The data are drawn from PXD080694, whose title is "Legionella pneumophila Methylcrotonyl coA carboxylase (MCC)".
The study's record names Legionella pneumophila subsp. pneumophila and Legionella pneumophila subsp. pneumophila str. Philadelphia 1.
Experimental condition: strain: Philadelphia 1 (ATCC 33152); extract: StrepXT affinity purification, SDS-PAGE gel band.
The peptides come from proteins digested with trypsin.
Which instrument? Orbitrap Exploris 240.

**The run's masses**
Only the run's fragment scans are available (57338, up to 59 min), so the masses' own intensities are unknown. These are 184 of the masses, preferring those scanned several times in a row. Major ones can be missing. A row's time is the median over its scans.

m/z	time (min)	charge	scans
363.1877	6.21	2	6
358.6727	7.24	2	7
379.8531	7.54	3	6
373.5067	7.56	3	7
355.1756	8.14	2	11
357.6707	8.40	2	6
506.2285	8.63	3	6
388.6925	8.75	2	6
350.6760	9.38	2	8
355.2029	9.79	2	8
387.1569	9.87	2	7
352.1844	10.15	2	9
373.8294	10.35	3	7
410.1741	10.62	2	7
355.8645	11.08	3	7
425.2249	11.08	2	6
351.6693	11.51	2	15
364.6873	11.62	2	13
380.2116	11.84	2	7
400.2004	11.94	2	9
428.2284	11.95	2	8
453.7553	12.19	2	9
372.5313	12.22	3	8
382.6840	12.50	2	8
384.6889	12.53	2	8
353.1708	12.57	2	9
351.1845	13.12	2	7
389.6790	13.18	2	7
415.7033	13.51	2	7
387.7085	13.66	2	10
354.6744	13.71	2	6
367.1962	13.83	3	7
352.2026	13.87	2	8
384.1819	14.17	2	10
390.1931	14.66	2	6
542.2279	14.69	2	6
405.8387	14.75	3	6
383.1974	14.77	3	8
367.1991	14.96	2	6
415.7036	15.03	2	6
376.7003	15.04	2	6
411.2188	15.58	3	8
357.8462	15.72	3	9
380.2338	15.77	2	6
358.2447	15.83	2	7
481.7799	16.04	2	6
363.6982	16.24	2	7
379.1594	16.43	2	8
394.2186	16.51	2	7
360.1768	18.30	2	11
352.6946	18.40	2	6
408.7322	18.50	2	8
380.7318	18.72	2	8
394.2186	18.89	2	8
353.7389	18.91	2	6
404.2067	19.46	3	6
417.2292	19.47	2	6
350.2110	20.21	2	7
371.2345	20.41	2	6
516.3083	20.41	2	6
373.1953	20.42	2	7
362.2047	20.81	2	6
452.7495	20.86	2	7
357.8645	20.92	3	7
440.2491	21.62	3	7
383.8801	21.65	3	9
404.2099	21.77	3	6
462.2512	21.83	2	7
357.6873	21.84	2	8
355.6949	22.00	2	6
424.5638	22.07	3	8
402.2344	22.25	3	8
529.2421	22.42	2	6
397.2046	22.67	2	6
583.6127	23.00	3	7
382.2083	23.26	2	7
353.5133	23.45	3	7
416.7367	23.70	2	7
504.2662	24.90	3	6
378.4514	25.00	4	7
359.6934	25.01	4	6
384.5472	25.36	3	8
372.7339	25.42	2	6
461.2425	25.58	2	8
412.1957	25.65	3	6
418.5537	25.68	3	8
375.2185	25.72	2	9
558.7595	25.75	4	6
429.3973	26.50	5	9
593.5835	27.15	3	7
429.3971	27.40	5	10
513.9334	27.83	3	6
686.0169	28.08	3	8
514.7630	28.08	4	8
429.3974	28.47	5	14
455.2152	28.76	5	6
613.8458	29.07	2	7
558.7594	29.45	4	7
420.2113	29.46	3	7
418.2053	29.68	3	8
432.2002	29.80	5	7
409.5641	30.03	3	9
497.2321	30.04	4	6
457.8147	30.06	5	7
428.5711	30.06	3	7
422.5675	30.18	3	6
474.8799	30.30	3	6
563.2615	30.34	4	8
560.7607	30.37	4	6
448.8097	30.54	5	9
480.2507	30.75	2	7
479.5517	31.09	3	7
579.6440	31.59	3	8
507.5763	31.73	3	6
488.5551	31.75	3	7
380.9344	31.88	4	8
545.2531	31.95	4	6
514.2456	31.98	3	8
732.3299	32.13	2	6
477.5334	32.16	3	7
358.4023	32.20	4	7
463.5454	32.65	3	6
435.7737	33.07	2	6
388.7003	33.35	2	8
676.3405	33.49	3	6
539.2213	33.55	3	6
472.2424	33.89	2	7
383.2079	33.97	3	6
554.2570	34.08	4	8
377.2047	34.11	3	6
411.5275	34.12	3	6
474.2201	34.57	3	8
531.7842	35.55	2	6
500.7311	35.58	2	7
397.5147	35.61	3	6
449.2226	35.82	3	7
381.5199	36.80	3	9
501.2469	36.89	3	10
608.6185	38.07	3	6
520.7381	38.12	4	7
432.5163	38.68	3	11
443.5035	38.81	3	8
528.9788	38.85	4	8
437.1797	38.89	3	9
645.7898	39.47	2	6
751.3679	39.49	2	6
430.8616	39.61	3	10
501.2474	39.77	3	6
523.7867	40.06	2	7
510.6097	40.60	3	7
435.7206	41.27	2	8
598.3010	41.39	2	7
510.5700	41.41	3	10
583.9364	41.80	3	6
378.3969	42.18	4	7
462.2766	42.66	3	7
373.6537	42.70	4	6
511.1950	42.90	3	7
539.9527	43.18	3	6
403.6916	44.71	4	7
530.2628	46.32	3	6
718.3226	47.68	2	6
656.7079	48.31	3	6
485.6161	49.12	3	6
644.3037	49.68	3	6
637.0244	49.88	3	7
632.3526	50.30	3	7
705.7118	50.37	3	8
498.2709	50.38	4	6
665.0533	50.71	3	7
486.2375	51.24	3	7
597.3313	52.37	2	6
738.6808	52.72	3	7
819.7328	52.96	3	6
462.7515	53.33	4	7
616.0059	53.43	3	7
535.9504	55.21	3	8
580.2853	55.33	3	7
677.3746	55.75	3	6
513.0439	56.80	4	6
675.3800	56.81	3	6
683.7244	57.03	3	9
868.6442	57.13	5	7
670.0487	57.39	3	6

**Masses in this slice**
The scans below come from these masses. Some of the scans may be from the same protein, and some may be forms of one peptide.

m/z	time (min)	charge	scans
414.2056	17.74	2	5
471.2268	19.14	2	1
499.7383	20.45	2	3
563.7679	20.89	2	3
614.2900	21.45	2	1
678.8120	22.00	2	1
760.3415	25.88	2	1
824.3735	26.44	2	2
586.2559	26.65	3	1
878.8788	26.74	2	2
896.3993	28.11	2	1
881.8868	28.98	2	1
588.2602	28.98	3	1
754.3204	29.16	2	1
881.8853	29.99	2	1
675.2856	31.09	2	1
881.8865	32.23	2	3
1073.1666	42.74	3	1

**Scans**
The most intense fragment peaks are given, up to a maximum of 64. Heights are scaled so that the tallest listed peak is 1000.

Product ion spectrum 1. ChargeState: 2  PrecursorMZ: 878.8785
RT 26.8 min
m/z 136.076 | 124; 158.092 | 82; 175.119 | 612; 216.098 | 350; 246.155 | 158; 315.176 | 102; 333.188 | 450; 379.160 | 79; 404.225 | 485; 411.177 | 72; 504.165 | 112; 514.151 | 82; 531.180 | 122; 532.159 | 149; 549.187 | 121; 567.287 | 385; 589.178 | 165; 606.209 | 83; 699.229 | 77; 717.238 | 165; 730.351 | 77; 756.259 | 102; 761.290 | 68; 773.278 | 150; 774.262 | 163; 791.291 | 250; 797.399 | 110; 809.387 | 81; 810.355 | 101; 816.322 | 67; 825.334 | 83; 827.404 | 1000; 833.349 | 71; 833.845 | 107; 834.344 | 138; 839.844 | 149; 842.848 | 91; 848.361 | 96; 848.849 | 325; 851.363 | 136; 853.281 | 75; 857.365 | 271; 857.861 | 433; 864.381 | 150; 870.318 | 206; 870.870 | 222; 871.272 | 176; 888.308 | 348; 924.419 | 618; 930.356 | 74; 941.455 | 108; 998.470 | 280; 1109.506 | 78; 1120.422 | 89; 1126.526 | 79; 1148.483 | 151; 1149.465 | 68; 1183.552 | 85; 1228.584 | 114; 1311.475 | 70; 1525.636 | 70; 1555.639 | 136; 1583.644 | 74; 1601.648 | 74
Putative peptide: SQYETQGNPYYASAR, carrying a sodium ion in place of a proton (+21.982 Da) at an undetermined site
ID confidence: 90%
Protein: Propionyl CoA carboxylase beta subunit (lpg1827, Q5ZUH1)
Fragment ions:
- y1, 175.119
- y2, 246.155
- y3, 333.188
- y4, 404.225
- y5, 567.287
- y6, 730.351
- y7, 827.404
- y8, 941.455
- y9, 998.470
- y10, 1126.526
- b2, 216.098
- b3, 379.160
- b8, 930.356
- y1-17, 158.092
- y3-18, 315.176
- y7-18, 809.387
- y8-17, 924.419
- y10-17, 1109.506
- Imm-Y, 136.076

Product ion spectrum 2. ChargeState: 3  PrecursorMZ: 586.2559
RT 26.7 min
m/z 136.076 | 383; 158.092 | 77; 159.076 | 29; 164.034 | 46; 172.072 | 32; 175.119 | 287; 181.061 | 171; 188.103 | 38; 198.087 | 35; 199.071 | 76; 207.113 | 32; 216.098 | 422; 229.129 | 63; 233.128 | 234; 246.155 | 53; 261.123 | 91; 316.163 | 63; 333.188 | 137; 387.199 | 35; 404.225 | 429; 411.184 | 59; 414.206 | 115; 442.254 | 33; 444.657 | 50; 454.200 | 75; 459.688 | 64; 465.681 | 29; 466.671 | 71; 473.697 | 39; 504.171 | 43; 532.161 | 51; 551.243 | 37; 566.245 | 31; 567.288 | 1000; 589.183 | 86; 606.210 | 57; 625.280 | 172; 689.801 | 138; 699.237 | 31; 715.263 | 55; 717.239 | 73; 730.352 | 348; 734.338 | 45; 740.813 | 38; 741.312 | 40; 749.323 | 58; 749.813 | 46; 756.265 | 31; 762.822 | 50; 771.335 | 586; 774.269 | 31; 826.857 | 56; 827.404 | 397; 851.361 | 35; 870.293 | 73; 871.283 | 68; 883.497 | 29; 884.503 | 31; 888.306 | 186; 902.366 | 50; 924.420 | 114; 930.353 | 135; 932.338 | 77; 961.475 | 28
The same neutral mass as scan 1, in a different charge state and at about the same time. The peaks in common include that scan's b8, y1, y2, y3, y4, y5, y6 and y7.
Putative peptide: SQYETQGNPYYASAR with a sodium ion in place of a proton (+21.982 Da) (unlocalised)
ID confidence: 90%
Protein: Propionyl CoA carboxylase beta subunit (lpg1827, Q5ZUH1)
Fragment ions:
- y1, 175.119
- y2, 246.155
- y3, 333.188
- y4, 404.225
- y5, 567.288
- y6, 730.352
- y7, 827.404
- y7^2+, 414.206
- y12^2+, 689.801
- y13^2+, 771.335
- b2, 216.098
- b8, 930.353
- y1-17, 158.092
- y2-17, 229.129
- y3-17, 316.163
- y4-17, 387.199
- y8-17, 924.420
- y13-17^2+, 762.822
- y14-17^2+, 826.857
- b2-18, 198.087
- b2-17, 199.071
- a2, 188.103
- a8, 902.366
- int(AS), 159.076
- int(GN), 172.072
- int(PY-28), 233.128
- int(PY), 261.123
- Imm-Y, 136.076

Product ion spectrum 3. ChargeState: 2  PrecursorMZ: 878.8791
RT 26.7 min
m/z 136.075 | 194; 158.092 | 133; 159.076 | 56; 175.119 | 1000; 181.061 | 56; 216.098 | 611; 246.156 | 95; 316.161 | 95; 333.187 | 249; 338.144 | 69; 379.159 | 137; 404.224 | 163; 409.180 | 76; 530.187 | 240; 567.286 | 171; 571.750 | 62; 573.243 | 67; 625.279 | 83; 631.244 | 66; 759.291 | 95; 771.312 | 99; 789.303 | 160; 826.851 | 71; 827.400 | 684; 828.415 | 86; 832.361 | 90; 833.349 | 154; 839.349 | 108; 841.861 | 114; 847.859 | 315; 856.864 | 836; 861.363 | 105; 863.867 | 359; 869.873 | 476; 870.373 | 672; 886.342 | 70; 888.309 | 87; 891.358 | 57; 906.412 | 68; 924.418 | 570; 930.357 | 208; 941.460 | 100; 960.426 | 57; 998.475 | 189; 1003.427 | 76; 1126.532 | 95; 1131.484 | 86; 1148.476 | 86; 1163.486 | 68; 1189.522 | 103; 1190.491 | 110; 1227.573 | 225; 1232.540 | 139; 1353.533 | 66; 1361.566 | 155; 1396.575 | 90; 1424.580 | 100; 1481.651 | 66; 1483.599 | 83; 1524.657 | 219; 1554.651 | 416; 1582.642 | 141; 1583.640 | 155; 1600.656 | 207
The same precursor as scan 1 and at about the same time. Recurring here: that scan's y2, y3, y4, y5, y7, y8, y9 and y10.
Putative peptide: SQYETQGNPYYASAR and a sodium ion in place of a proton (+21.982 Da), position not fixed by the fragments
ID confidence: 90%
Protein: Propionyl CoA carboxylase beta subunit (lpg1827, Q5ZUH1)
Fragment ions:
- y1, 175.119
- y2, 246.156
- y3, 333.187
- y4, 404.224
- y5, 567.286
- y7, 827.400
- y8, 941.460
- y9, 998.475
- y10, 1126.532
- y11, 1227.573
- b2, 216.098
- b3, 379.159
- b4, 530.187
- b5, 631.244
- b6, 759.291
- b8, 930.357
- b10, 1190.491
- b11, 1353.533
- b12, 1424.580
- b14, 1582.642
- y1-17, 158.092
- y3-17, 316.161
- y8-17, 924.418
- y12-17, 1361.566
- y13-17, 1524.657
- y14-17^2+, 826.851
- a12, 1396.575
- a14, 1554.651
- precursor-18^2+, 869.873
- precursor-17^2+, 870.373
- int(AS), 159.076
- Imm-Y, 136.075
- b14 iso1, 1583.640

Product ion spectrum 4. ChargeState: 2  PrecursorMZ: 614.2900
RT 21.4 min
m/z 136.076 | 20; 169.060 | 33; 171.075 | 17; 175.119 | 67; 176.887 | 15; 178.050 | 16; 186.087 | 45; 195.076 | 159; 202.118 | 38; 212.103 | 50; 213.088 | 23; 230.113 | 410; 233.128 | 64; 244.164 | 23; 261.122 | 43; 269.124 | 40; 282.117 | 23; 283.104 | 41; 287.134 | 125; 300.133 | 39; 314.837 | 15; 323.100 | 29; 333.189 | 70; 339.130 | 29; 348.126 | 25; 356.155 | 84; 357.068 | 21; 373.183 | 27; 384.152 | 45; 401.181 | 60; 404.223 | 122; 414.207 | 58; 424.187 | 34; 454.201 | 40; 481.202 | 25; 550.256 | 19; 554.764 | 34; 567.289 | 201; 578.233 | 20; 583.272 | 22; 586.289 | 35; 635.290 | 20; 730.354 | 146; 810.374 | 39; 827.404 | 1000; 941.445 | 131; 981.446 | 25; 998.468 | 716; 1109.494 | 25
Against scan 1, the neutral mass is about 529.18 Da lighter. The peaks in common include that scan's y1, y3, y4, y5, y6, y7, y8 and y9. Shifted by that mass: scan 1's b8 to 401.181 (b4 here).
Putative peptide: TQGNPYYASAR
ID confidence: 99%
Protein: Propionyl CoA carboxylase beta subunit (lpg1827, Q5ZUH1)
Fragment ions:
- y1, 175.119
- y3, 333.189
- y4, 404.223
- y5, 567.289
- y6, 730.354
- y7, 827.404
- y7^2+, 414.207
- y8, 941.445
- y9, 998.468
- b2, 230.113
- b3, 287.134
- b4, 401.181
- y5-17, 550.256
- y7-17, 810.374
- y9-17, 981.446
- y10-17, 1109.494
- y10-18^2+, 554.764
- b2-18, 212.103
- b2-17, 213.088
- b3-18, 269.124
- b4-17, 384.152
- b5-17, 481.202
- a2, 202.118
- a4, 373.183
- int(QG), 186.087
- int(PY-28), 233.128
- int(PY), 261.122
- int(PYY), 424.187
- Imm-Y, 136.076

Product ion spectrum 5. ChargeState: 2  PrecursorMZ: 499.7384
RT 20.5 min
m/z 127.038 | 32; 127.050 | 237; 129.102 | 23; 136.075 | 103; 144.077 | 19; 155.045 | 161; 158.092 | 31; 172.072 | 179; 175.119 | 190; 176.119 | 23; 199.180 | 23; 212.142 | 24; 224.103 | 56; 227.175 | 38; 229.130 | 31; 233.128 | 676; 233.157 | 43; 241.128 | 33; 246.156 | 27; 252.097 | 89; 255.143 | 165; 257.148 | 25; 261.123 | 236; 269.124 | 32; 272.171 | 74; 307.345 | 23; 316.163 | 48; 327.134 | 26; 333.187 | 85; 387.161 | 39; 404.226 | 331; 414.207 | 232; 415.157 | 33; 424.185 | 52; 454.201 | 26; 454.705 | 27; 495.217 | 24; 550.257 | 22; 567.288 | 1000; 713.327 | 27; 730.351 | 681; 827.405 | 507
Compared with scan 4, this peptide measures about 229.10 Da lighter. Shared peaks include scan 4's y1, y3, y4, y5, y6, y7 and y7^2+. Moved by the same mass: that scan's b4 to 172.072 (b2 here).
Putative peptide: GNPYYASAR
ID confidence: 99%
Protein: Propionyl CoA carboxylase beta subunit (lpg1827, Q5ZUH1)
Fragment ions:
- y1, 175.119
- y2, 246.156
- y3, 333.187
- y4, 404.226
- y5, 567.288
- y6, 730.351
- y7, 827.405
- y7^2+, 414.207
- b2, 172.072
- b3, 269.124
- y1-17, 158.092
- y2-17, 229.130
- y3-17, 316.163
- y5-17, 550.257
- y6-17, 713.327
- b2-17, 155.045
- b3-17, 252.097
- b4-17, 415.157
- a2, 144.077
- a3, 241.128
- int(PY-28), 233.128
- int(PY), 261.123
- int(YY), 327.134
- int(PYY), 424.185
- Imm-Y, 136.075

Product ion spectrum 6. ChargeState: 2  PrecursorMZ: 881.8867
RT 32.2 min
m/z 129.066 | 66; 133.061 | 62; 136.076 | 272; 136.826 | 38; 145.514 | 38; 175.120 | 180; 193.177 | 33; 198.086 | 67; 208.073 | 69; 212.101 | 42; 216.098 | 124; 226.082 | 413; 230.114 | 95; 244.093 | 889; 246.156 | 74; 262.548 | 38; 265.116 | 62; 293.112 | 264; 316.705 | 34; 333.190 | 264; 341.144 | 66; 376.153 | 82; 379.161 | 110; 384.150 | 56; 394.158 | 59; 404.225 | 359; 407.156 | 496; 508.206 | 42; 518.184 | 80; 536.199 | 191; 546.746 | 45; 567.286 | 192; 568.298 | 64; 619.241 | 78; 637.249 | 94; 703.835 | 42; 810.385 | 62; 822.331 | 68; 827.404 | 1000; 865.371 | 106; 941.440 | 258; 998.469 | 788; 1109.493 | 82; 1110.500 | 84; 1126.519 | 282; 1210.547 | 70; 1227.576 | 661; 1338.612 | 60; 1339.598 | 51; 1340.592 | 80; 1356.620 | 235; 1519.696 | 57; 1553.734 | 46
Against scan 2, this peptide measures about 6.01 Da heavier. The peaks in common include that scan's y1, y2, y3, y4, y5 and y7.
Putative peptide: (+27.99)-SQYETQGNPYYASAR
ID confidence: 85%
Protein: Propionyl CoA carboxylase beta subunit (lpg1827, Q5ZUH1)
Fragment ions:
- y1, 175.120
- y2, 246.156
- y3, 333.190
- y4, 404.225
- y5, 567.286
- y7, 827.404
- y8, 941.440
- y9, 998.469
- y10, 1126.519
- y11, 1227.576
- y12, 1356.620
- y13, 1519.696
- b2, 244.093
- b3, 407.156
- b4, 536.199
- b5, 637.249
- b7, 822.331
- y7-17, 810.385
- y10-17, 1109.493
- y11-17, 1210.547
- y12-18, 1338.612
- y12-17, 1339.598
- b2-18, 226.082
- b4-18, 518.184
- b5-18, 619.241
- a2, 216.098
- a3, 379.161
- a4, 508.206
- int(NP), 212.101
- int(TQ), 230.114
- int(YE-28), 265.116
- int(YE), 293.112
- int(YET-18), 376.153
- int(YET), 394.158
- Imm-Y, 136.076
- y10-17 iso1, 1110.500
- y12-17 iso1, 1340.592

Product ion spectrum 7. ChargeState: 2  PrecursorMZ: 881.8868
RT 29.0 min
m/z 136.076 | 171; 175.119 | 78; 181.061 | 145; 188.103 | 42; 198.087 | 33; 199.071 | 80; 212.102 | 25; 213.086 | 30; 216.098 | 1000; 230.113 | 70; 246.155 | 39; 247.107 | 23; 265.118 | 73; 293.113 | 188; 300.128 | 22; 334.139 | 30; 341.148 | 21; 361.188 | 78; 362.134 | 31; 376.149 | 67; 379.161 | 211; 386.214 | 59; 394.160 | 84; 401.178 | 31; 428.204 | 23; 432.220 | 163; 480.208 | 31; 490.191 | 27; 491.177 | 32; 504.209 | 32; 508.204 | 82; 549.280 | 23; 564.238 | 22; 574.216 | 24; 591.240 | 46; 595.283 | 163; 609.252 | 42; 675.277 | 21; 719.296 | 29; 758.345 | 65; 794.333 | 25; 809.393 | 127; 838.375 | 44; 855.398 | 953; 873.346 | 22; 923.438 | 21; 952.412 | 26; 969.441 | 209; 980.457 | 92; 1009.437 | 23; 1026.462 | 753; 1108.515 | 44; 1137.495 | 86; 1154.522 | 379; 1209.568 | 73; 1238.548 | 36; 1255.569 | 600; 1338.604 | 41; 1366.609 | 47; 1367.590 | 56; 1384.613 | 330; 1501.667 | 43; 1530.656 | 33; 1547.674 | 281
Compared with scan 2, this peptide measures about 6.01 Da heavier. The peaks in common include scan 2's b2, y1 and y2.
Putative peptide: SQYETQGNPYYAS(+27.99)AR
ID confidence: 90%
Protein: Propionyl CoA carboxylase beta subunit (lpg1827, Q5ZUH1)
Fragment ions:
- y1, 175.119
- y2, 246.155
- y4, 432.220
- y5, 595.283
- y6, 758.345
- y7, 855.398
- y7^2+, 428.204
- y8, 969.441
- y9, 1026.462
- y10, 1154.522
- y11, 1255.569
- y12, 1384.613
- y13, 1547.674
- y14^2+, 838.375
- b2, 216.098
- b3, 379.161
- b4, 508.204
- b5, 609.252
- b7, 794.333
- y8-17, 952.412
- y9-17, 1009.437
- y10-17, 1137.495
- y11-17, 1238.548
- y12-18, 1366.609
- y12-17, 1367.590
- y13-17, 1530.656
- b2-18, 198.087
- b2-17, 199.071
- b3-17, 362.134
- b4-18, 490.191
- b4-17, 491.177
- b5-18, 591.240
- b6-18, 719.296
- a2, 188.103
- a4, 480.208
- int(NP), 212.102
- int(TQ), 230.113
- int(YE-28), 265.118
- int(YE), 293.113
- int(QGN), 300.128
- int(YET-18), 376.149
- int(YET), 394.160
- int(TQGN), 401.178
- Imm-Y, 136.076

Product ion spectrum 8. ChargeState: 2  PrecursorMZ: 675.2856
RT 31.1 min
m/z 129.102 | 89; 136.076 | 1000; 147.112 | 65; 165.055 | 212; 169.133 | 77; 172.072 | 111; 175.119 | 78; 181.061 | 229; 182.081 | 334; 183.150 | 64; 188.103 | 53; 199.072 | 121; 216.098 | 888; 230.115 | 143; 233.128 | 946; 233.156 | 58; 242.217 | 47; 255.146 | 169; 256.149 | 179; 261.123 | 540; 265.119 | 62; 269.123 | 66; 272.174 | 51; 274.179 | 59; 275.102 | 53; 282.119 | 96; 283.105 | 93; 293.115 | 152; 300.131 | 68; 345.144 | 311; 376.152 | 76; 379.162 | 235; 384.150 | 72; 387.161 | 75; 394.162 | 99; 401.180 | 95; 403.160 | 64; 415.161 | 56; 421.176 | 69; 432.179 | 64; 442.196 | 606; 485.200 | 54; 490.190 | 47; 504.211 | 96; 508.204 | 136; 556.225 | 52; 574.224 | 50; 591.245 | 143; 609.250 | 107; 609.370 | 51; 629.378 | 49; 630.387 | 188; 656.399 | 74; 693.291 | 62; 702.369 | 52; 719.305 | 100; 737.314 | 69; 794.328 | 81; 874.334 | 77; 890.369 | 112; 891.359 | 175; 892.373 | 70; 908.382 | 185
Against scan 7, the neutral mass is about 413.20 Da lighter. The peaks in common include that scan's b2, b3, b4, b5 and b7. Moved by the same mass: scan 7's y5 to 182.081 (y1 here), y6 to 345.144 (y2 here), y7 to 442.196 (y3 here).
Putative peptide: SQYETQGNPYY
ID confidence: 99%
Protein: Propionyl CoA carboxylase beta subunit (lpg1827, Q5ZUH1)
Fragment ions:
- y1, 182.081
- y2, 345.144
- y3, 442.196
- b2, 216.098
- b3, 379.162
- b4, 508.204
- b5, 609.250
- b6, 737.314
- b7, 794.328
- b8, 908.382
- b2-17, 199.072
- b4-18, 490.190
- b5-18, 591.245
- b6-18, 719.305
- b8-18, 890.369
- a2, 188.103
- int(GN), 172.072
- int(TQ), 230.115
- int(PY-28), 233.128
- int(PY), 261.123
- int(YE-28), 265.119
- int(GNP), 269.123
- int(YE-18), 275.102
- int(YE), 293.115
- int(QGN), 300.131
- int(YET-18), 376.152
- int(YET), 394.162
- int(TQGN), 401.180
- Imm-Y, 136.076

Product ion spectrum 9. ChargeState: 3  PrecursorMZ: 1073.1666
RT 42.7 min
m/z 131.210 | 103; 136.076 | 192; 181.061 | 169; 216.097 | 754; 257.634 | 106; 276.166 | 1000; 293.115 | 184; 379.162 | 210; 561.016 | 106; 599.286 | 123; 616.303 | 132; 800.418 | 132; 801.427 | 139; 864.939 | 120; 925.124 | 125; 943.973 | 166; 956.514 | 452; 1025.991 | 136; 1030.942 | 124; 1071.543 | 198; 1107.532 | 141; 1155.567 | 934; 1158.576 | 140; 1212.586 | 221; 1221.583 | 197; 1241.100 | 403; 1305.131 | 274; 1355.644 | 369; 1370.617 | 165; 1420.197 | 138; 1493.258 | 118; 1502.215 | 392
Against scan 7, this peptide measures about 1454.72 Da heavier. Recurring here: scan 7's b2 and b3. Shifted by that mass, divided by the ion's charge: that scan's y7^2+ to 1155.567 (y20^2+ here).
Putative peptide: SQYETQGNPYYASARLW(+15.99)DDGVIAPQDTR
ID confidence: 70%
Protein: Propionyl CoA carboxylase beta subunit (lpg1827, Q5ZUH1), if the peptide is right
Fragment ions:
- y2, 276.166
- y5, 616.303
- y7, 800.418
- y9, 956.514
- y10, 1071.543
- y15^2+, 864.939
- y17^2+, 943.973
- y20^2+, 1155.567
- y21^2+, 1212.586
- y22^2+, 1241.100
- y23^2+, 1305.131
- y24^2+, 1355.644
- b2, 216.097
- b3, 379.162
- y5-17, 599.286
- y12-18, 1370.617
- int(YE), 293.115
- Imm-Y, 136.076

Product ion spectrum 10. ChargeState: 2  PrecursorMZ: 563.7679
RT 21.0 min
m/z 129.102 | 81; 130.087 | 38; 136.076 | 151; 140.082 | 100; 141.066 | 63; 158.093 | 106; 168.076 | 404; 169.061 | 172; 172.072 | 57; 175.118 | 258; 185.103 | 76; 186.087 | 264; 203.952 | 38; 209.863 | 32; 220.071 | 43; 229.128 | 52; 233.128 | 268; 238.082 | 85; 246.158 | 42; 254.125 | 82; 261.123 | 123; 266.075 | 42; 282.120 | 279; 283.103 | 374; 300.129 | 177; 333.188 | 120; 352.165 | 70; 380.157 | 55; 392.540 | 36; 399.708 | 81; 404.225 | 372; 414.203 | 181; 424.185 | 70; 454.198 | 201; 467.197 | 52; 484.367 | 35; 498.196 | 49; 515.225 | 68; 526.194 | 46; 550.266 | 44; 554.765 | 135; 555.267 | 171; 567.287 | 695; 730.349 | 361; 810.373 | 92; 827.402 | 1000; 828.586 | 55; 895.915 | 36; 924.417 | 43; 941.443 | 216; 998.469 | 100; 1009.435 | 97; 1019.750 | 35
Relative to scan 4, this peptide measures about 101.04 Da lighter. Recurring here: that scan's y3, y4, y5, y6, y7, y7^2+, y8 and y9. Shifted by that mass: that scan's b3 to 186.087 (b2 here), b4 to 300.129 (b3 here).
Putative peptide: QGNPYYASAR
ID confidence: 99%
Protein: Propionyl CoA carboxylase beta subunit (lpg1827, Q5ZUH1)
Fragment ions:
- y1, 175.118
- y2, 246.158
- y3, 333.188
- y4, 404.225
- y5, 567.287
- y6, 730.349
- y7, 827.402
- y7^2+, 414.203
- y8, 941.443
- y9, 998.469
- b2, 186.087
- b3, 300.129
- y2-17, 229.128
- y5-17, 550.266
- y7-17, 810.373
- y8-17, 924.417
- b2-18, 168.076
- b2-17, 169.061
- b3-18, 282.120
- b3-17, 283.103
- b4-17, 380.157
- a2, 158.093
- precursor-18^2+, 554.765
- int(GN), 172.072
- int(PY-28), 233.128
- int(PY), 261.123
- int(PYY), 424.185
- Imm-Y, 136.076
- precursor-18^2+ iso1, 555.267

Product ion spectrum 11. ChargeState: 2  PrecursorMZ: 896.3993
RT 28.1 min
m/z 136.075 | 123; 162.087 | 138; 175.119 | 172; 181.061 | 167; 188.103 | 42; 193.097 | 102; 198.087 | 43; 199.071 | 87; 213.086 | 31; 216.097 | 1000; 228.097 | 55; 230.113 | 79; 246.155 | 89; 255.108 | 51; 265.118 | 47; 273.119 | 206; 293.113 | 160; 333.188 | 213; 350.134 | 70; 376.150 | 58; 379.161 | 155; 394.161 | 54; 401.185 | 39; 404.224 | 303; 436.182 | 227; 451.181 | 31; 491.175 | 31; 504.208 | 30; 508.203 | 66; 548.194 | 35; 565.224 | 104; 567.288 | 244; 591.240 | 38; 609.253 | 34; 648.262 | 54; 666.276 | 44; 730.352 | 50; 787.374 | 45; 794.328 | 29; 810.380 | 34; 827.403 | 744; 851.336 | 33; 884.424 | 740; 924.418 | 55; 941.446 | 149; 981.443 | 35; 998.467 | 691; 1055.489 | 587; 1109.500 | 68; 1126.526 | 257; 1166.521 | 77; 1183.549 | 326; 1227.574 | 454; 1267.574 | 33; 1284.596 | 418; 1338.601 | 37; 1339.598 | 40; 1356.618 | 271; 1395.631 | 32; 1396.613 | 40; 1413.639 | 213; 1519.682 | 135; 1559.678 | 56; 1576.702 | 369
Against scan 7, this peptide measures about 29.03 Da heavier. The peaks in common include scan 7's b2, b3, y1 and y2. Shifted by that mass: that scan's y8 to 998.467 (y9 here), y12 to 1413.639, y13 to 1576.702.
Putative peptide: SQYE(+57.02)TQGNPYYASAR
ID confidence: 55%
Protein: Propionyl CoA carboxylase beta subunit (lpg1827, Q5ZUH1), if the peptide is right
Fragment ions:
- y1, 175.119
- y2, 246.155
- y3, 333.188
- y4, 404.224
- y5, 567.288
- y6, 730.352
- y7, 827.403
- y8, 941.446
- y9, 998.467
- y10, 1126.526
- y11, 1227.574
- y12, 1413.639
- y13, 1576.702
- b2, 216.097
- b3, 379.161
- b4, 565.224
- b5, 666.276
- b6, 794.328
- y7-17, 810.380
- y8-17, 924.418
- y9-17, 981.443
- y10-17, 1109.500
- y12-18, 1395.631
- y12-17, 1396.613
- y13-17, 1559.678
- b2-18, 198.087
- b2-17, 199.071
- b4-17, 548.194
- b5-18, 648.262
- a2, 188.103
- int(TQ), 230.113
- int(YE(+57.02)), 350.134
- int(YE(+57.02)T), 451.181
- Imm-Y, 136.075

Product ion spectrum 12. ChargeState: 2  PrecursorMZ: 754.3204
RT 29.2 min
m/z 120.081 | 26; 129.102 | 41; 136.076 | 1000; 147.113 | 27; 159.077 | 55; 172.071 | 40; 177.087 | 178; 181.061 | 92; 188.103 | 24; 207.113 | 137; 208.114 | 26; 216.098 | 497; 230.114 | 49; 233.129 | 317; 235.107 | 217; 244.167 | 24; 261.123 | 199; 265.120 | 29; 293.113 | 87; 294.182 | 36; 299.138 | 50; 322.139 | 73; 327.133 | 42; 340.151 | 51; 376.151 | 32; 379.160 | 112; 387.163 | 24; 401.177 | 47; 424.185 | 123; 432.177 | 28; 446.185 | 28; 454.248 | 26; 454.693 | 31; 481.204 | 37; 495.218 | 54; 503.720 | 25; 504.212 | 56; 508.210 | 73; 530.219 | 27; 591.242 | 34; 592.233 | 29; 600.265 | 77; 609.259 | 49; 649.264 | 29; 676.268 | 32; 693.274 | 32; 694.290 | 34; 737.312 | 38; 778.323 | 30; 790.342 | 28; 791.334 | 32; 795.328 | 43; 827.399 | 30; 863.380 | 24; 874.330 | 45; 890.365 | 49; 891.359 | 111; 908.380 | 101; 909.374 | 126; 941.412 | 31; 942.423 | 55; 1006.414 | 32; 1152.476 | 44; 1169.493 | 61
Compared with scan 8, the neutral mass is about 158.07 Da heavier. Shared peaks include scan 8's b2, b3, b4, b5, b6 and b8. Moved by the same mass: scan 8's y1 to 340.151 (y3 here), y3 to 600.265 (y5 here).
Putative peptide: SQYETQGNPYYAS
ID confidence: 99%
Protein: Propionyl CoA carboxylase beta subunit (lpg1827, Q5ZUH1)
Fragment ions:
- y2, 177.087
- y3, 340.151
- y5, 600.265
- b2, 216.098
- b3, 379.160
- b4, 508.210
- b5, 609.259
- b6, 737.312
- b8, 908.380
- y2-18, 159.077
- y3-18, 322.139
- b5-18, 591.242
- b5-17, 592.233
- b8-18, 890.365
- b8-17, 891.359
- a2, 188.103
- int(GN), 172.071
- int(YA-28), 207.113
- int(TQ), 230.114
- int(PY-28), 233.129
- int(YA), 235.107
- int(PY), 261.123
- int(YE-28), 265.120
- int(YE), 293.113
- int(YY-28), 299.138
- int(YY), 327.133
- int(TQGN), 401.177
- int(PYY), 424.185
- Imm-Y, 136.076
- int(YA-28) iso1, 208.114

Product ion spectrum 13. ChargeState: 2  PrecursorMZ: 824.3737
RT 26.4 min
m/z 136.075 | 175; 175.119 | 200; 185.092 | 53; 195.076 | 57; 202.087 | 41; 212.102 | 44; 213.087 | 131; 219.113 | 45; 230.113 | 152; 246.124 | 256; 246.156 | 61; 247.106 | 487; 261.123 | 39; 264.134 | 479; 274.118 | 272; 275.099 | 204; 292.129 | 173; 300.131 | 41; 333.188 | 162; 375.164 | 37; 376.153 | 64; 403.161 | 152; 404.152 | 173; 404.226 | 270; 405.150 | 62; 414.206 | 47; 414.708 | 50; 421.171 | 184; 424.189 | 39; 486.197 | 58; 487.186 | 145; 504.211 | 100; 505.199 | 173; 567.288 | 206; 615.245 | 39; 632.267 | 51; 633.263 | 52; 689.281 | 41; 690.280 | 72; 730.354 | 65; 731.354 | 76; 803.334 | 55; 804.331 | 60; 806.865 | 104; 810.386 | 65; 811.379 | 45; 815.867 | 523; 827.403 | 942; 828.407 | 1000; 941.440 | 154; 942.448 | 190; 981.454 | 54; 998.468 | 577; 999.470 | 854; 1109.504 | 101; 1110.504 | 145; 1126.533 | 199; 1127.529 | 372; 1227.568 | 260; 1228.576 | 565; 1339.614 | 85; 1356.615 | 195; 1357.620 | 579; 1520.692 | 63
Relative to scan 4, this peptide measures about 420.17 Da heavier. Recurring here: scan 4's y3, y4, y5, y6, y7, y7^2+, y8 and y9.
Putative peptide: QYETQGNPYYASAR
ID confidence: 99%
Protein: Propionyl CoA carboxylase beta subunit (lpg1827, Q5ZUH1)
Fragment ions:
- y1, 175.119
- y2, 246.156
- y3, 333.188
- y4, 404.226
- y5, 567.288
- y6, 730.354
- y7, 827.403
- y7^2+, 414.206
- y8, 941.440
- y9, 998.468
- y10, 1126.533
- y11, 1227.568
- y12, 1356.615
- b2, 292.129
- b3, 421.171
- y7-17, 810.386
- y10-17, 1109.504
- b2-18, 274.118
- b2-17, 275.099
- b3-18, 403.161
- b4-18, 504.211
- b5-18, 632.267
- b6-18, 689.281
- b6-17, 690.280
- b7-18, 803.334
- a2, 264.134
- precursor-17^2+, 815.867
- int(NP), 212.102
- int(TQ), 230.113
- int(PY), 261.123
- int(QGN), 300.131
- int(NPY), 375.164
- int(PYY), 424.189
- Imm-Y, 136.075
- y7^2+ iso1, 414.708
- y7 iso1, 828.407

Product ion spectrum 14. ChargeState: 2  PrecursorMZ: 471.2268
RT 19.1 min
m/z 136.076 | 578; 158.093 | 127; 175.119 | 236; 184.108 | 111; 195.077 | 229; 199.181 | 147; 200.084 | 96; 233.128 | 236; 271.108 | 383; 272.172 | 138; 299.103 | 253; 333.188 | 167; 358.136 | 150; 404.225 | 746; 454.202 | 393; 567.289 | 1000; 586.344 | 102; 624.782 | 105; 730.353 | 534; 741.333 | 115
Compared with scan 5, this peptide measures about 57.02 Da lighter. Recurring here: that scan's y1, y3, y4, y5 and y6.
Putative peptide: NPYYASAR
ID confidence: 99%
Protein: Propionyl CoA carboxylase beta subunit (lpg1827, Q5ZUH1)
Fragment ions:
- y1, 175.119
- y3, 333.188
- y4, 404.225
- y5, 567.289
- y6, 730.353
- y1-17, 158.093
- b2-17, 195.077
- b3-17, 358.136
- a2, 184.108
- Imm-Y, 136.076

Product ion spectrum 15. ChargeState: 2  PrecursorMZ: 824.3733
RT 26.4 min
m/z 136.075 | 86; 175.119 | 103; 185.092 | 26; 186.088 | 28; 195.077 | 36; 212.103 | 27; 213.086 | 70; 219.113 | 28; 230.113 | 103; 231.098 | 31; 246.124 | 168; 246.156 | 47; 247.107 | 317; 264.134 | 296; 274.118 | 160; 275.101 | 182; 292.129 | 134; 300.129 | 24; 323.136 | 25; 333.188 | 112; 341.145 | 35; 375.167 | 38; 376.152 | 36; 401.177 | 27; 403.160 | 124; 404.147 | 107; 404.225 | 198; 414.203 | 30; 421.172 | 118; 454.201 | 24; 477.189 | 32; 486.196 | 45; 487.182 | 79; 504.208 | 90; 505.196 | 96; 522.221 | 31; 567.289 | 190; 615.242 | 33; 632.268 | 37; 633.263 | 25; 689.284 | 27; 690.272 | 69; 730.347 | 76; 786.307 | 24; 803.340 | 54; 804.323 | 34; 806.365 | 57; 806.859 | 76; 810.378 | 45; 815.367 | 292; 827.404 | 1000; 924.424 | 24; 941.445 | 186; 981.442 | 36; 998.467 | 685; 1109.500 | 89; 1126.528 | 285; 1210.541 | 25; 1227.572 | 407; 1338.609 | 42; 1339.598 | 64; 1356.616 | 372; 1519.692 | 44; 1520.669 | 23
The same precursor as scan 13 and at about the same time. Recurring here: that scan's y6, y7, y7^2+, y8, y9, y10, y11 and y12.
Putative peptide: QYETQGNPYYASAR
ID confidence: 99%
Protein: Propionyl CoA carboxylase beta subunit (lpg1827, Q5ZUH1)
Fragment ions:
- y1, 175.119
- y2, 246.156
- y3, 333.188
- y4, 404.225
- y5, 567.289
- y6, 730.347
- y7, 827.404
- y7^2+, 414.203
- y8, 941.445
- y9, 998.467
- y10, 1126.528
- y11, 1227.572
- y12, 1356.616
- y13, 1519.692
- b2, 292.129
- b3, 421.172
- b4, 522.221
- y7-17, 810.378
- y8-17, 924.424
- y9-17, 981.442
- y10-17, 1109.500
- y11-17, 1210.541
- y12-18, 1338.609
- y12-17, 1339.598
- b2-18, 274.118
- b2-17, 275.101
- b3-18, 403.160
- b3-17, 404.147
- b4-18, 504.208
- b4-17, 505.196
- b5-18, 632.268
- b6-18, 689.284
- b6-17, 690.272
- b7-18, 803.340
- b7-17, 804.323
- a2, 264.134
- precursor-18^2+, 815.367
- int(QG), 186.088
- int(NP), 212.103
- int(ET-18), 213.086
- int(TQ), 230.113
- int(ET), 231.098
- int(QGN), 300.129
- int(NPY), 375.167
- int(TQGN), 401.177
- Imm-Y, 136.075

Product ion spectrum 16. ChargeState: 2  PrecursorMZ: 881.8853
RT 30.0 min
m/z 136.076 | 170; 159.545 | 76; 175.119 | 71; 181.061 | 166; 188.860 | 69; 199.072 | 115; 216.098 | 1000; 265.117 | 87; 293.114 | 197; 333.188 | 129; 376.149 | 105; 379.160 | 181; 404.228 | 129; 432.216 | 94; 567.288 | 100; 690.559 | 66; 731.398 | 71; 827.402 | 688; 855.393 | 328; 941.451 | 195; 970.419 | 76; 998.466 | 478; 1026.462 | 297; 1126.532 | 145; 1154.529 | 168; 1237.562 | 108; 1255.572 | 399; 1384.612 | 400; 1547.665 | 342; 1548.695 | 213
The same precursor as scan 6, but 2 min earlier. A modification may sit on another residue here, which would move the fragments between the two sites. Shared peaks include scan 6's y1, y3, y4, y5, y7, y8, y9 and y10.
Putative peptide: SQYET(+27.99)QGNPYYASAR
ID confidence: 90%
Protein: Propionyl CoA carboxylase beta subunit (lpg1827, Q5ZUH1)
Fragment ions:
- y1, 175.119
- y3, 333.188
- y4, 404.228
- y5, 567.288
- y7, 827.402
- y8, 941.451
- y9, 998.466
- y10, 1126.532
- y11, 1255.572
- y12, 1384.612
- y13, 1547.665
- b2, 216.098
- b3, 379.160
- y11-18, 1237.562
- b2-17, 199.072
- int(YE-28), 265.117
- int(YE), 293.114
- Imm-Y, 136.076

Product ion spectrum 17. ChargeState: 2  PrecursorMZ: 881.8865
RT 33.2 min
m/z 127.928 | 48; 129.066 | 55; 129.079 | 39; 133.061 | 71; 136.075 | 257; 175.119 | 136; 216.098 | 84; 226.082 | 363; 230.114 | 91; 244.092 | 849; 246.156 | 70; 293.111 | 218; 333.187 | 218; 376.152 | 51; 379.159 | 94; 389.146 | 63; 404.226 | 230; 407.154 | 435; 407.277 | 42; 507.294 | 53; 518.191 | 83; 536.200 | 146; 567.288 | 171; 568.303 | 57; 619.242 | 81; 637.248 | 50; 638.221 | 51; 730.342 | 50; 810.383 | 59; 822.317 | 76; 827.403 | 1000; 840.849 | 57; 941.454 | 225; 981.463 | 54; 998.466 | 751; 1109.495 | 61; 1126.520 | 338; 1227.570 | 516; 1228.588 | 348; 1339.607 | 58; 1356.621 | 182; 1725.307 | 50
The same precursor as scan 6. Shared peaks include that scan's y4, y5, y7, y8, y9, y10, y11 and y12.
Putative peptide: (+27.99)-SQYETQGNPYYASAR
ID confidence: 85%
Other candidates: S(+27.99)QYETQGNPYYASAR (5%)
Too few site-determining ions to place the modification firmly.
Protein: Propionyl CoA carboxylase beta subunit (lpg1827, Q5ZUH1)
Fragment ions for the first candidate:
- y1, 175.119
- y2, 246.156
- y3, 333.187
- y4, 404.226
- y5, 567.288
- y6, 730.342
- y7, 827.403
- y8, 941.454
- y9, 998.466
- y10, 1126.520
- y11, 1227.570
- y12, 1356.621
- b2, 244.092
- b3, 407.154
- b4, 536.200
- b5, 637.248
- b7, 822.317
- y7-17, 810.383
- y10-17, 1109.495
- y12-17, 1339.607
- b2-18, 226.082
- b3-18, 389.146
- b4-18, 518.191
- b5-18, 619.242
- a2, 216.098
- a3, 379.159
- int(TQ), 230.114
- int(YE), 293.111
- Imm-Y, 136.075

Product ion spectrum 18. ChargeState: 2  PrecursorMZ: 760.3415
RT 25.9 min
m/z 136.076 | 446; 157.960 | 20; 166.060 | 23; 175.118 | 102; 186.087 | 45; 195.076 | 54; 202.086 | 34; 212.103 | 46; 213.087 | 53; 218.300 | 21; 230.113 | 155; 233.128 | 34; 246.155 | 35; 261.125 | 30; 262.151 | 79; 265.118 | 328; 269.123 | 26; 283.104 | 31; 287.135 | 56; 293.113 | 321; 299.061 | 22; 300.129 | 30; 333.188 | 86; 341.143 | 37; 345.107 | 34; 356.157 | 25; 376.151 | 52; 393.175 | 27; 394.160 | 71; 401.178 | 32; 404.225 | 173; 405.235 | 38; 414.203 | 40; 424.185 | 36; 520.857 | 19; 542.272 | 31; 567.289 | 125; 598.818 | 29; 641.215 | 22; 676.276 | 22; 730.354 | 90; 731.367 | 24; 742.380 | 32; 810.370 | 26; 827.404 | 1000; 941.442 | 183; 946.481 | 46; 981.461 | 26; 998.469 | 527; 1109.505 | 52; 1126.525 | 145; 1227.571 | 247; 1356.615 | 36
Compared with scan 15, the neutral mass is about 128.06 Da lighter. Shared peaks include scan 15's y6, y7, y7^2+, y8, y9, y10, y11 and y12. Moved by the same mass: that scan's b3 to 293.113 (b2 here), b4 to 394.160 (b3 here).
Putative peptide: YETQGNPYYASAR
ID confidence: 99%
Protein: Propionyl CoA carboxylase beta subunit (lpg1827, Q5ZUH1)
Fragment ions:
- y1, 175.118
- y2, 246.155
- y3, 333.188
- y4, 404.225
- y5, 567.289
- y6, 730.354
- y7, 827.404
- y7^2+, 414.203
- y8, 941.442
- y9, 998.469
- y10, 1126.525
- y11, 1227.571
- y12, 1356.615
- b2, 293.113
- b3, 394.160
- y7-17, 810.370
- y10-17, 1109.505
- b3-18, 376.151
- a2, 265.118
- int(QG), 186.087
- int(NP), 212.103
- int(TQ), 230.113
- int(PY-28), 233.128
- int(PY), 261.125
- int(GNP), 269.123
- int(TQG), 287.135
- int(QGN), 300.129
- int(YASA), 393.175
- int(TQGN), 401.178
- int(PYY), 424.185
- Imm-Y, 136.076

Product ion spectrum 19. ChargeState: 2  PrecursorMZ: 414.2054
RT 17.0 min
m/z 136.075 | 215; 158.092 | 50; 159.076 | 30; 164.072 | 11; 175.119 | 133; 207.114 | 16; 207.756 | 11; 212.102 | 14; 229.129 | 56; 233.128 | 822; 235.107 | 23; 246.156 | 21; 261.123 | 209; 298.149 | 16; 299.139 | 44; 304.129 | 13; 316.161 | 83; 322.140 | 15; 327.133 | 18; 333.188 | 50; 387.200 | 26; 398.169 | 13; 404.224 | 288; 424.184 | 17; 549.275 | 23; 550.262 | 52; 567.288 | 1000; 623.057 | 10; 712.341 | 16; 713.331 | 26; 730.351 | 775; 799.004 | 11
Relative to scan 14, the neutral mass is about 114.04 Da lighter. The peaks in common include scan 14's y1, y3, y4, y5 and y6.
Putative peptide: PYYASAR
ID confidence: 99%
Protein: Propionyl CoA carboxylase beta subunit (lpg1827, Q5ZUH1)
Fragment ions:
- y1, 175.119
- y2, 246.156
- y3, 333.188
- y4, 404.224
- y5, 567.288
- y6, 730.351
- b2, 261.123
- b3, 424.184
- y1-17, 158.092
- y2-17, 229.129
- y3-17, 316.161
- y4-17, 387.200
- y5-18, 549.275
- y5-17, 550.262
- y6-18, 712.341
- y6-17, 713.331
- a2, 233.128
- int(AS), 159.076
- int(YA-28), 207.114
- int(YA), 235.107
- int(YY-28), 299.139
- int(YAS-18), 304.129
- int(YAS), 322.140
- int(YY), 327.133
- int(YYA), 398.169
- Imm-Y, 136.075

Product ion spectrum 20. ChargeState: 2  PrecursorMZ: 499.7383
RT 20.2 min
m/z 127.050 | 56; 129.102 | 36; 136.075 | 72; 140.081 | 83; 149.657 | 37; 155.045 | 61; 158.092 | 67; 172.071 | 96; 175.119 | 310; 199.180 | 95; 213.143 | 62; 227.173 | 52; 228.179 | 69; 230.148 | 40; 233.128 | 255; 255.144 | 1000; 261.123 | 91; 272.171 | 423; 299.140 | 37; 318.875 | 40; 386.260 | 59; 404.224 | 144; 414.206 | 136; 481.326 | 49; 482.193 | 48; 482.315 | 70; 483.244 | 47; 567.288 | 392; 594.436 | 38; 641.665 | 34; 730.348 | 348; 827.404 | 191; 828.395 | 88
Same precursor as scan 5 and at about the same time. Recurring here: that scan's b2, y1, y4, y5, y6, y7 and y7^2+.
Putative peptide: GNPYYASAR
ID confidence: 99%
Protein: Propionyl CoA carboxylase beta subunit (lpg1827, Q5ZUH1)
Fragment ions:
- y1, 175.119
- y4, 404.224
- y5, 567.288
- y6, 730.348
- y7, 827.404
- y7^2+, 414.206
- b2, 172.071
- y1-17, 158.092
- b2-17, 155.045
- Imm-Y, 136.075

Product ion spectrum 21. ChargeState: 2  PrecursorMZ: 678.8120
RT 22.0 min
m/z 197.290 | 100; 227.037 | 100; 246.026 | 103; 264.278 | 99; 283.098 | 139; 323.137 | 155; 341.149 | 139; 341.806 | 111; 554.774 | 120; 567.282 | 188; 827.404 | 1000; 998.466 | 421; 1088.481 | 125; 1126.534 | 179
Against scan 4, the neutral mass is about 129.04 Da heavier. The peaks in common include scan 4's y5, y7 and y9.
Putative peptide: ETQGNPYYASAR
ID confidence: 90%
Protein: Propionyl CoA carboxylase beta subunit (lpg1827, Q5ZUH1)
Fragment ions:
- y5, 567.282
- y7, 827.404
- y9, 998.466
- y10, 1126.534
- b3-18, 341.149

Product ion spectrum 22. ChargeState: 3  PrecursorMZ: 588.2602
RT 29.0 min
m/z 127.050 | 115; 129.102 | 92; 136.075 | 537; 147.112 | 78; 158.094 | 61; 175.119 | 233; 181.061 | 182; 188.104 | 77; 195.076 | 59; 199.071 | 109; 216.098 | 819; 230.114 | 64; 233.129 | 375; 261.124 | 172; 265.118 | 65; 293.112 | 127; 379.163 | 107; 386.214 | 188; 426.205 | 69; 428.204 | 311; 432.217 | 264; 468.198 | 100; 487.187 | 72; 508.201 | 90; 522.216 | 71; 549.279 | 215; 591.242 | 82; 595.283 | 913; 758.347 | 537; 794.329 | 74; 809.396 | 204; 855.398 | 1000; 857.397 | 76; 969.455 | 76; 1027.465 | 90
Same neutral mass as scan 7, in a different charge state and at about the same time. Recurring here: scan 7's b7, y1, y4, y5, y6, y7, y7^2+ and y8.
Putative peptide: SQYETQGNPYYAS(+27.99)AR
ID confidence: 85%
Protein: Propionyl CoA carboxylase beta subunit (lpg1827, Q5ZUH1)
Fragment ions:
- y1, 175.119
- y4, 432.217
- y5, 595.283
- y6, 758.347
- y7, 855.398
- y7^2+, 428.204
- y8, 969.455
- b2, 216.098
- b3, 379.163
- b4, 508.201
- b7, 794.329
- y1-17, 158.094
- b2-17, 199.071
- b5-18, 591.242
- a2, 188.104
- int(TQ), 230.114
- int(PY-28), 233.129
- int(PY), 261.124
- int(YE-28), 265.118
- int(YE), 293.112
- int(QYET), 522.216
- Imm-Y, 136.075

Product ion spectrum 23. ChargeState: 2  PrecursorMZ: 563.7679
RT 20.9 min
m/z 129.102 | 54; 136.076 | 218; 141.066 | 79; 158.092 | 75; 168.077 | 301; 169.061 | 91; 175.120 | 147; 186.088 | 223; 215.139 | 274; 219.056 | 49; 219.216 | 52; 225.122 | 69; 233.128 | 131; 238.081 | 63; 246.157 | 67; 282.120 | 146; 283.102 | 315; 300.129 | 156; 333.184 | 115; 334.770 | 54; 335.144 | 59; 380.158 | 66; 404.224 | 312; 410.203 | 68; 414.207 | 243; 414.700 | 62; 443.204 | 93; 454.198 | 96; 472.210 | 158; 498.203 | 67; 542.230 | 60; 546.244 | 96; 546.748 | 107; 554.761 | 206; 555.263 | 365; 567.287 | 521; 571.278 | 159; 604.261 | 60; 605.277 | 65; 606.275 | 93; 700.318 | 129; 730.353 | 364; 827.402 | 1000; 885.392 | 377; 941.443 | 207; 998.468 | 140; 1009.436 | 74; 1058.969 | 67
Same precursor as scan 10 and at about the same time. The peaks in common include scan 10's y3, y4, y5, y6, y7, y7^2+, y8 and y9.
Putative peptide: QGNPYYASAR
ID confidence: 99%
Protein: Propionyl CoA carboxylase beta subunit (lpg1827, Q5ZUH1)
Fragment ions:
- y1, 175.120
- y2, 246.157
- y3, 333.184
- y4, 404.224
- y5, 567.287
- y6, 730.353
- y7, 827.402
- y7^2+, 414.207
- y8, 941.443
- y9, 998.468
- b2, 186.088
- b3, 300.129
- b2-18, 168.077
- b2-17, 169.061
- b3-18, 282.120
- b3-17, 283.102
- b4-17, 380.158
- b5-18, 542.230
- a2, 158.092
- precursor-18^2+, 554.761
- precursor-17^2+, 555.263
- Imm-Y, 136.076

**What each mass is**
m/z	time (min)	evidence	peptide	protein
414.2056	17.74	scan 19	PYYASAR	Propionyl CoA carboxylase beta subunit (Q5ZUH1)
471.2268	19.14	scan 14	NPYYASAR	Propionyl CoA carboxylase beta subunit (Q5ZUH1)
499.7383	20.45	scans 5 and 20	GNPYYASAR	Propionyl CoA carboxylase beta subunit (Q5ZUH1)
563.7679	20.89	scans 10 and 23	QGNPYYASAR	Propionyl CoA carboxylase beta subunit (Q5ZUH1)
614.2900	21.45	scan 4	TQGNPYYASAR	Propionyl CoA carboxylase beta subunit (Q5ZUH1)
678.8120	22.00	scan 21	ETQGNPYYASAR	Propionyl CoA carboxylase beta subunit (Q5ZUH1)
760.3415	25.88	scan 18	YETQGNPYYASAR	Propionyl CoA carboxylase beta subunit (Q5ZUH1)
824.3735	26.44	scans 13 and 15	QYETQGNPYYASAR	Propionyl CoA carboxylase beta subunit (Q5ZUH1)
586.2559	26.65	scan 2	SQYETQGNPYYASAR and a sodium ion in place of a proton (+21.982 Da), position not fixed by the fragments	Propionyl CoA carboxylase beta subunit (Q5ZUH1)
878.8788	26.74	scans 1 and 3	SQYETQGNPYYASAR, carrying a sodium ion in place of a proton (+21.982 Da) at an undetermined site	Propionyl CoA carboxylase beta subunit (Q5ZUH1)
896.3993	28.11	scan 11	SQYE(+57.02)TQGNPYYASAR (uncertain)	Propionyl CoA carboxylase beta subunit (Q5ZUH1), if the peptide is right
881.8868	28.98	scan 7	SQYETQGNPYYAS(+27.99)AR	Propionyl CoA carboxylase beta subunit (Q5ZUH1)
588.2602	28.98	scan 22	SQYETQGNPYYAS(+27.99)AR	Propionyl CoA carboxylase beta subunit (Q5ZUH1)
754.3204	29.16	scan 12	SQYETQGNPYYAS	Propionyl CoA carboxylase beta subunit (Q5ZUH1)
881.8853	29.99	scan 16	SQYET(+27.99)QGNPYYASAR	Propionyl CoA carboxylase beta subunit (Q5ZUH1)
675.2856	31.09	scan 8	SQYETQGNPYY	Propionyl CoA carboxylase beta subunit (Q5ZUH1)
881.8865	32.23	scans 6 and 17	(+27.99)-SQYETQGNPYYASAR	Propionyl CoA carboxylase beta subunit (Q5ZUH1)
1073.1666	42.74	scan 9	SQYETQGNPYYASARLW(+15.99)DDGVIAPQDTR (uncertain)	Propionyl CoA carboxylase beta subunit (Q5ZUH1), if the peptide is right

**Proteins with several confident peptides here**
- Scans 1, 2, 3, 4, 5, 6, 7, 8, 10, 12, 13, 14, 15, 16, 17, 18, 19, 20, 21, 22 and 23: 11 peptides of Propionyl CoA carboxylase beta subunit (lpg1827, Q5ZUH1). These scans cover residues 483-497 of its 535 residues. Scans 9 and 11 may belong here too.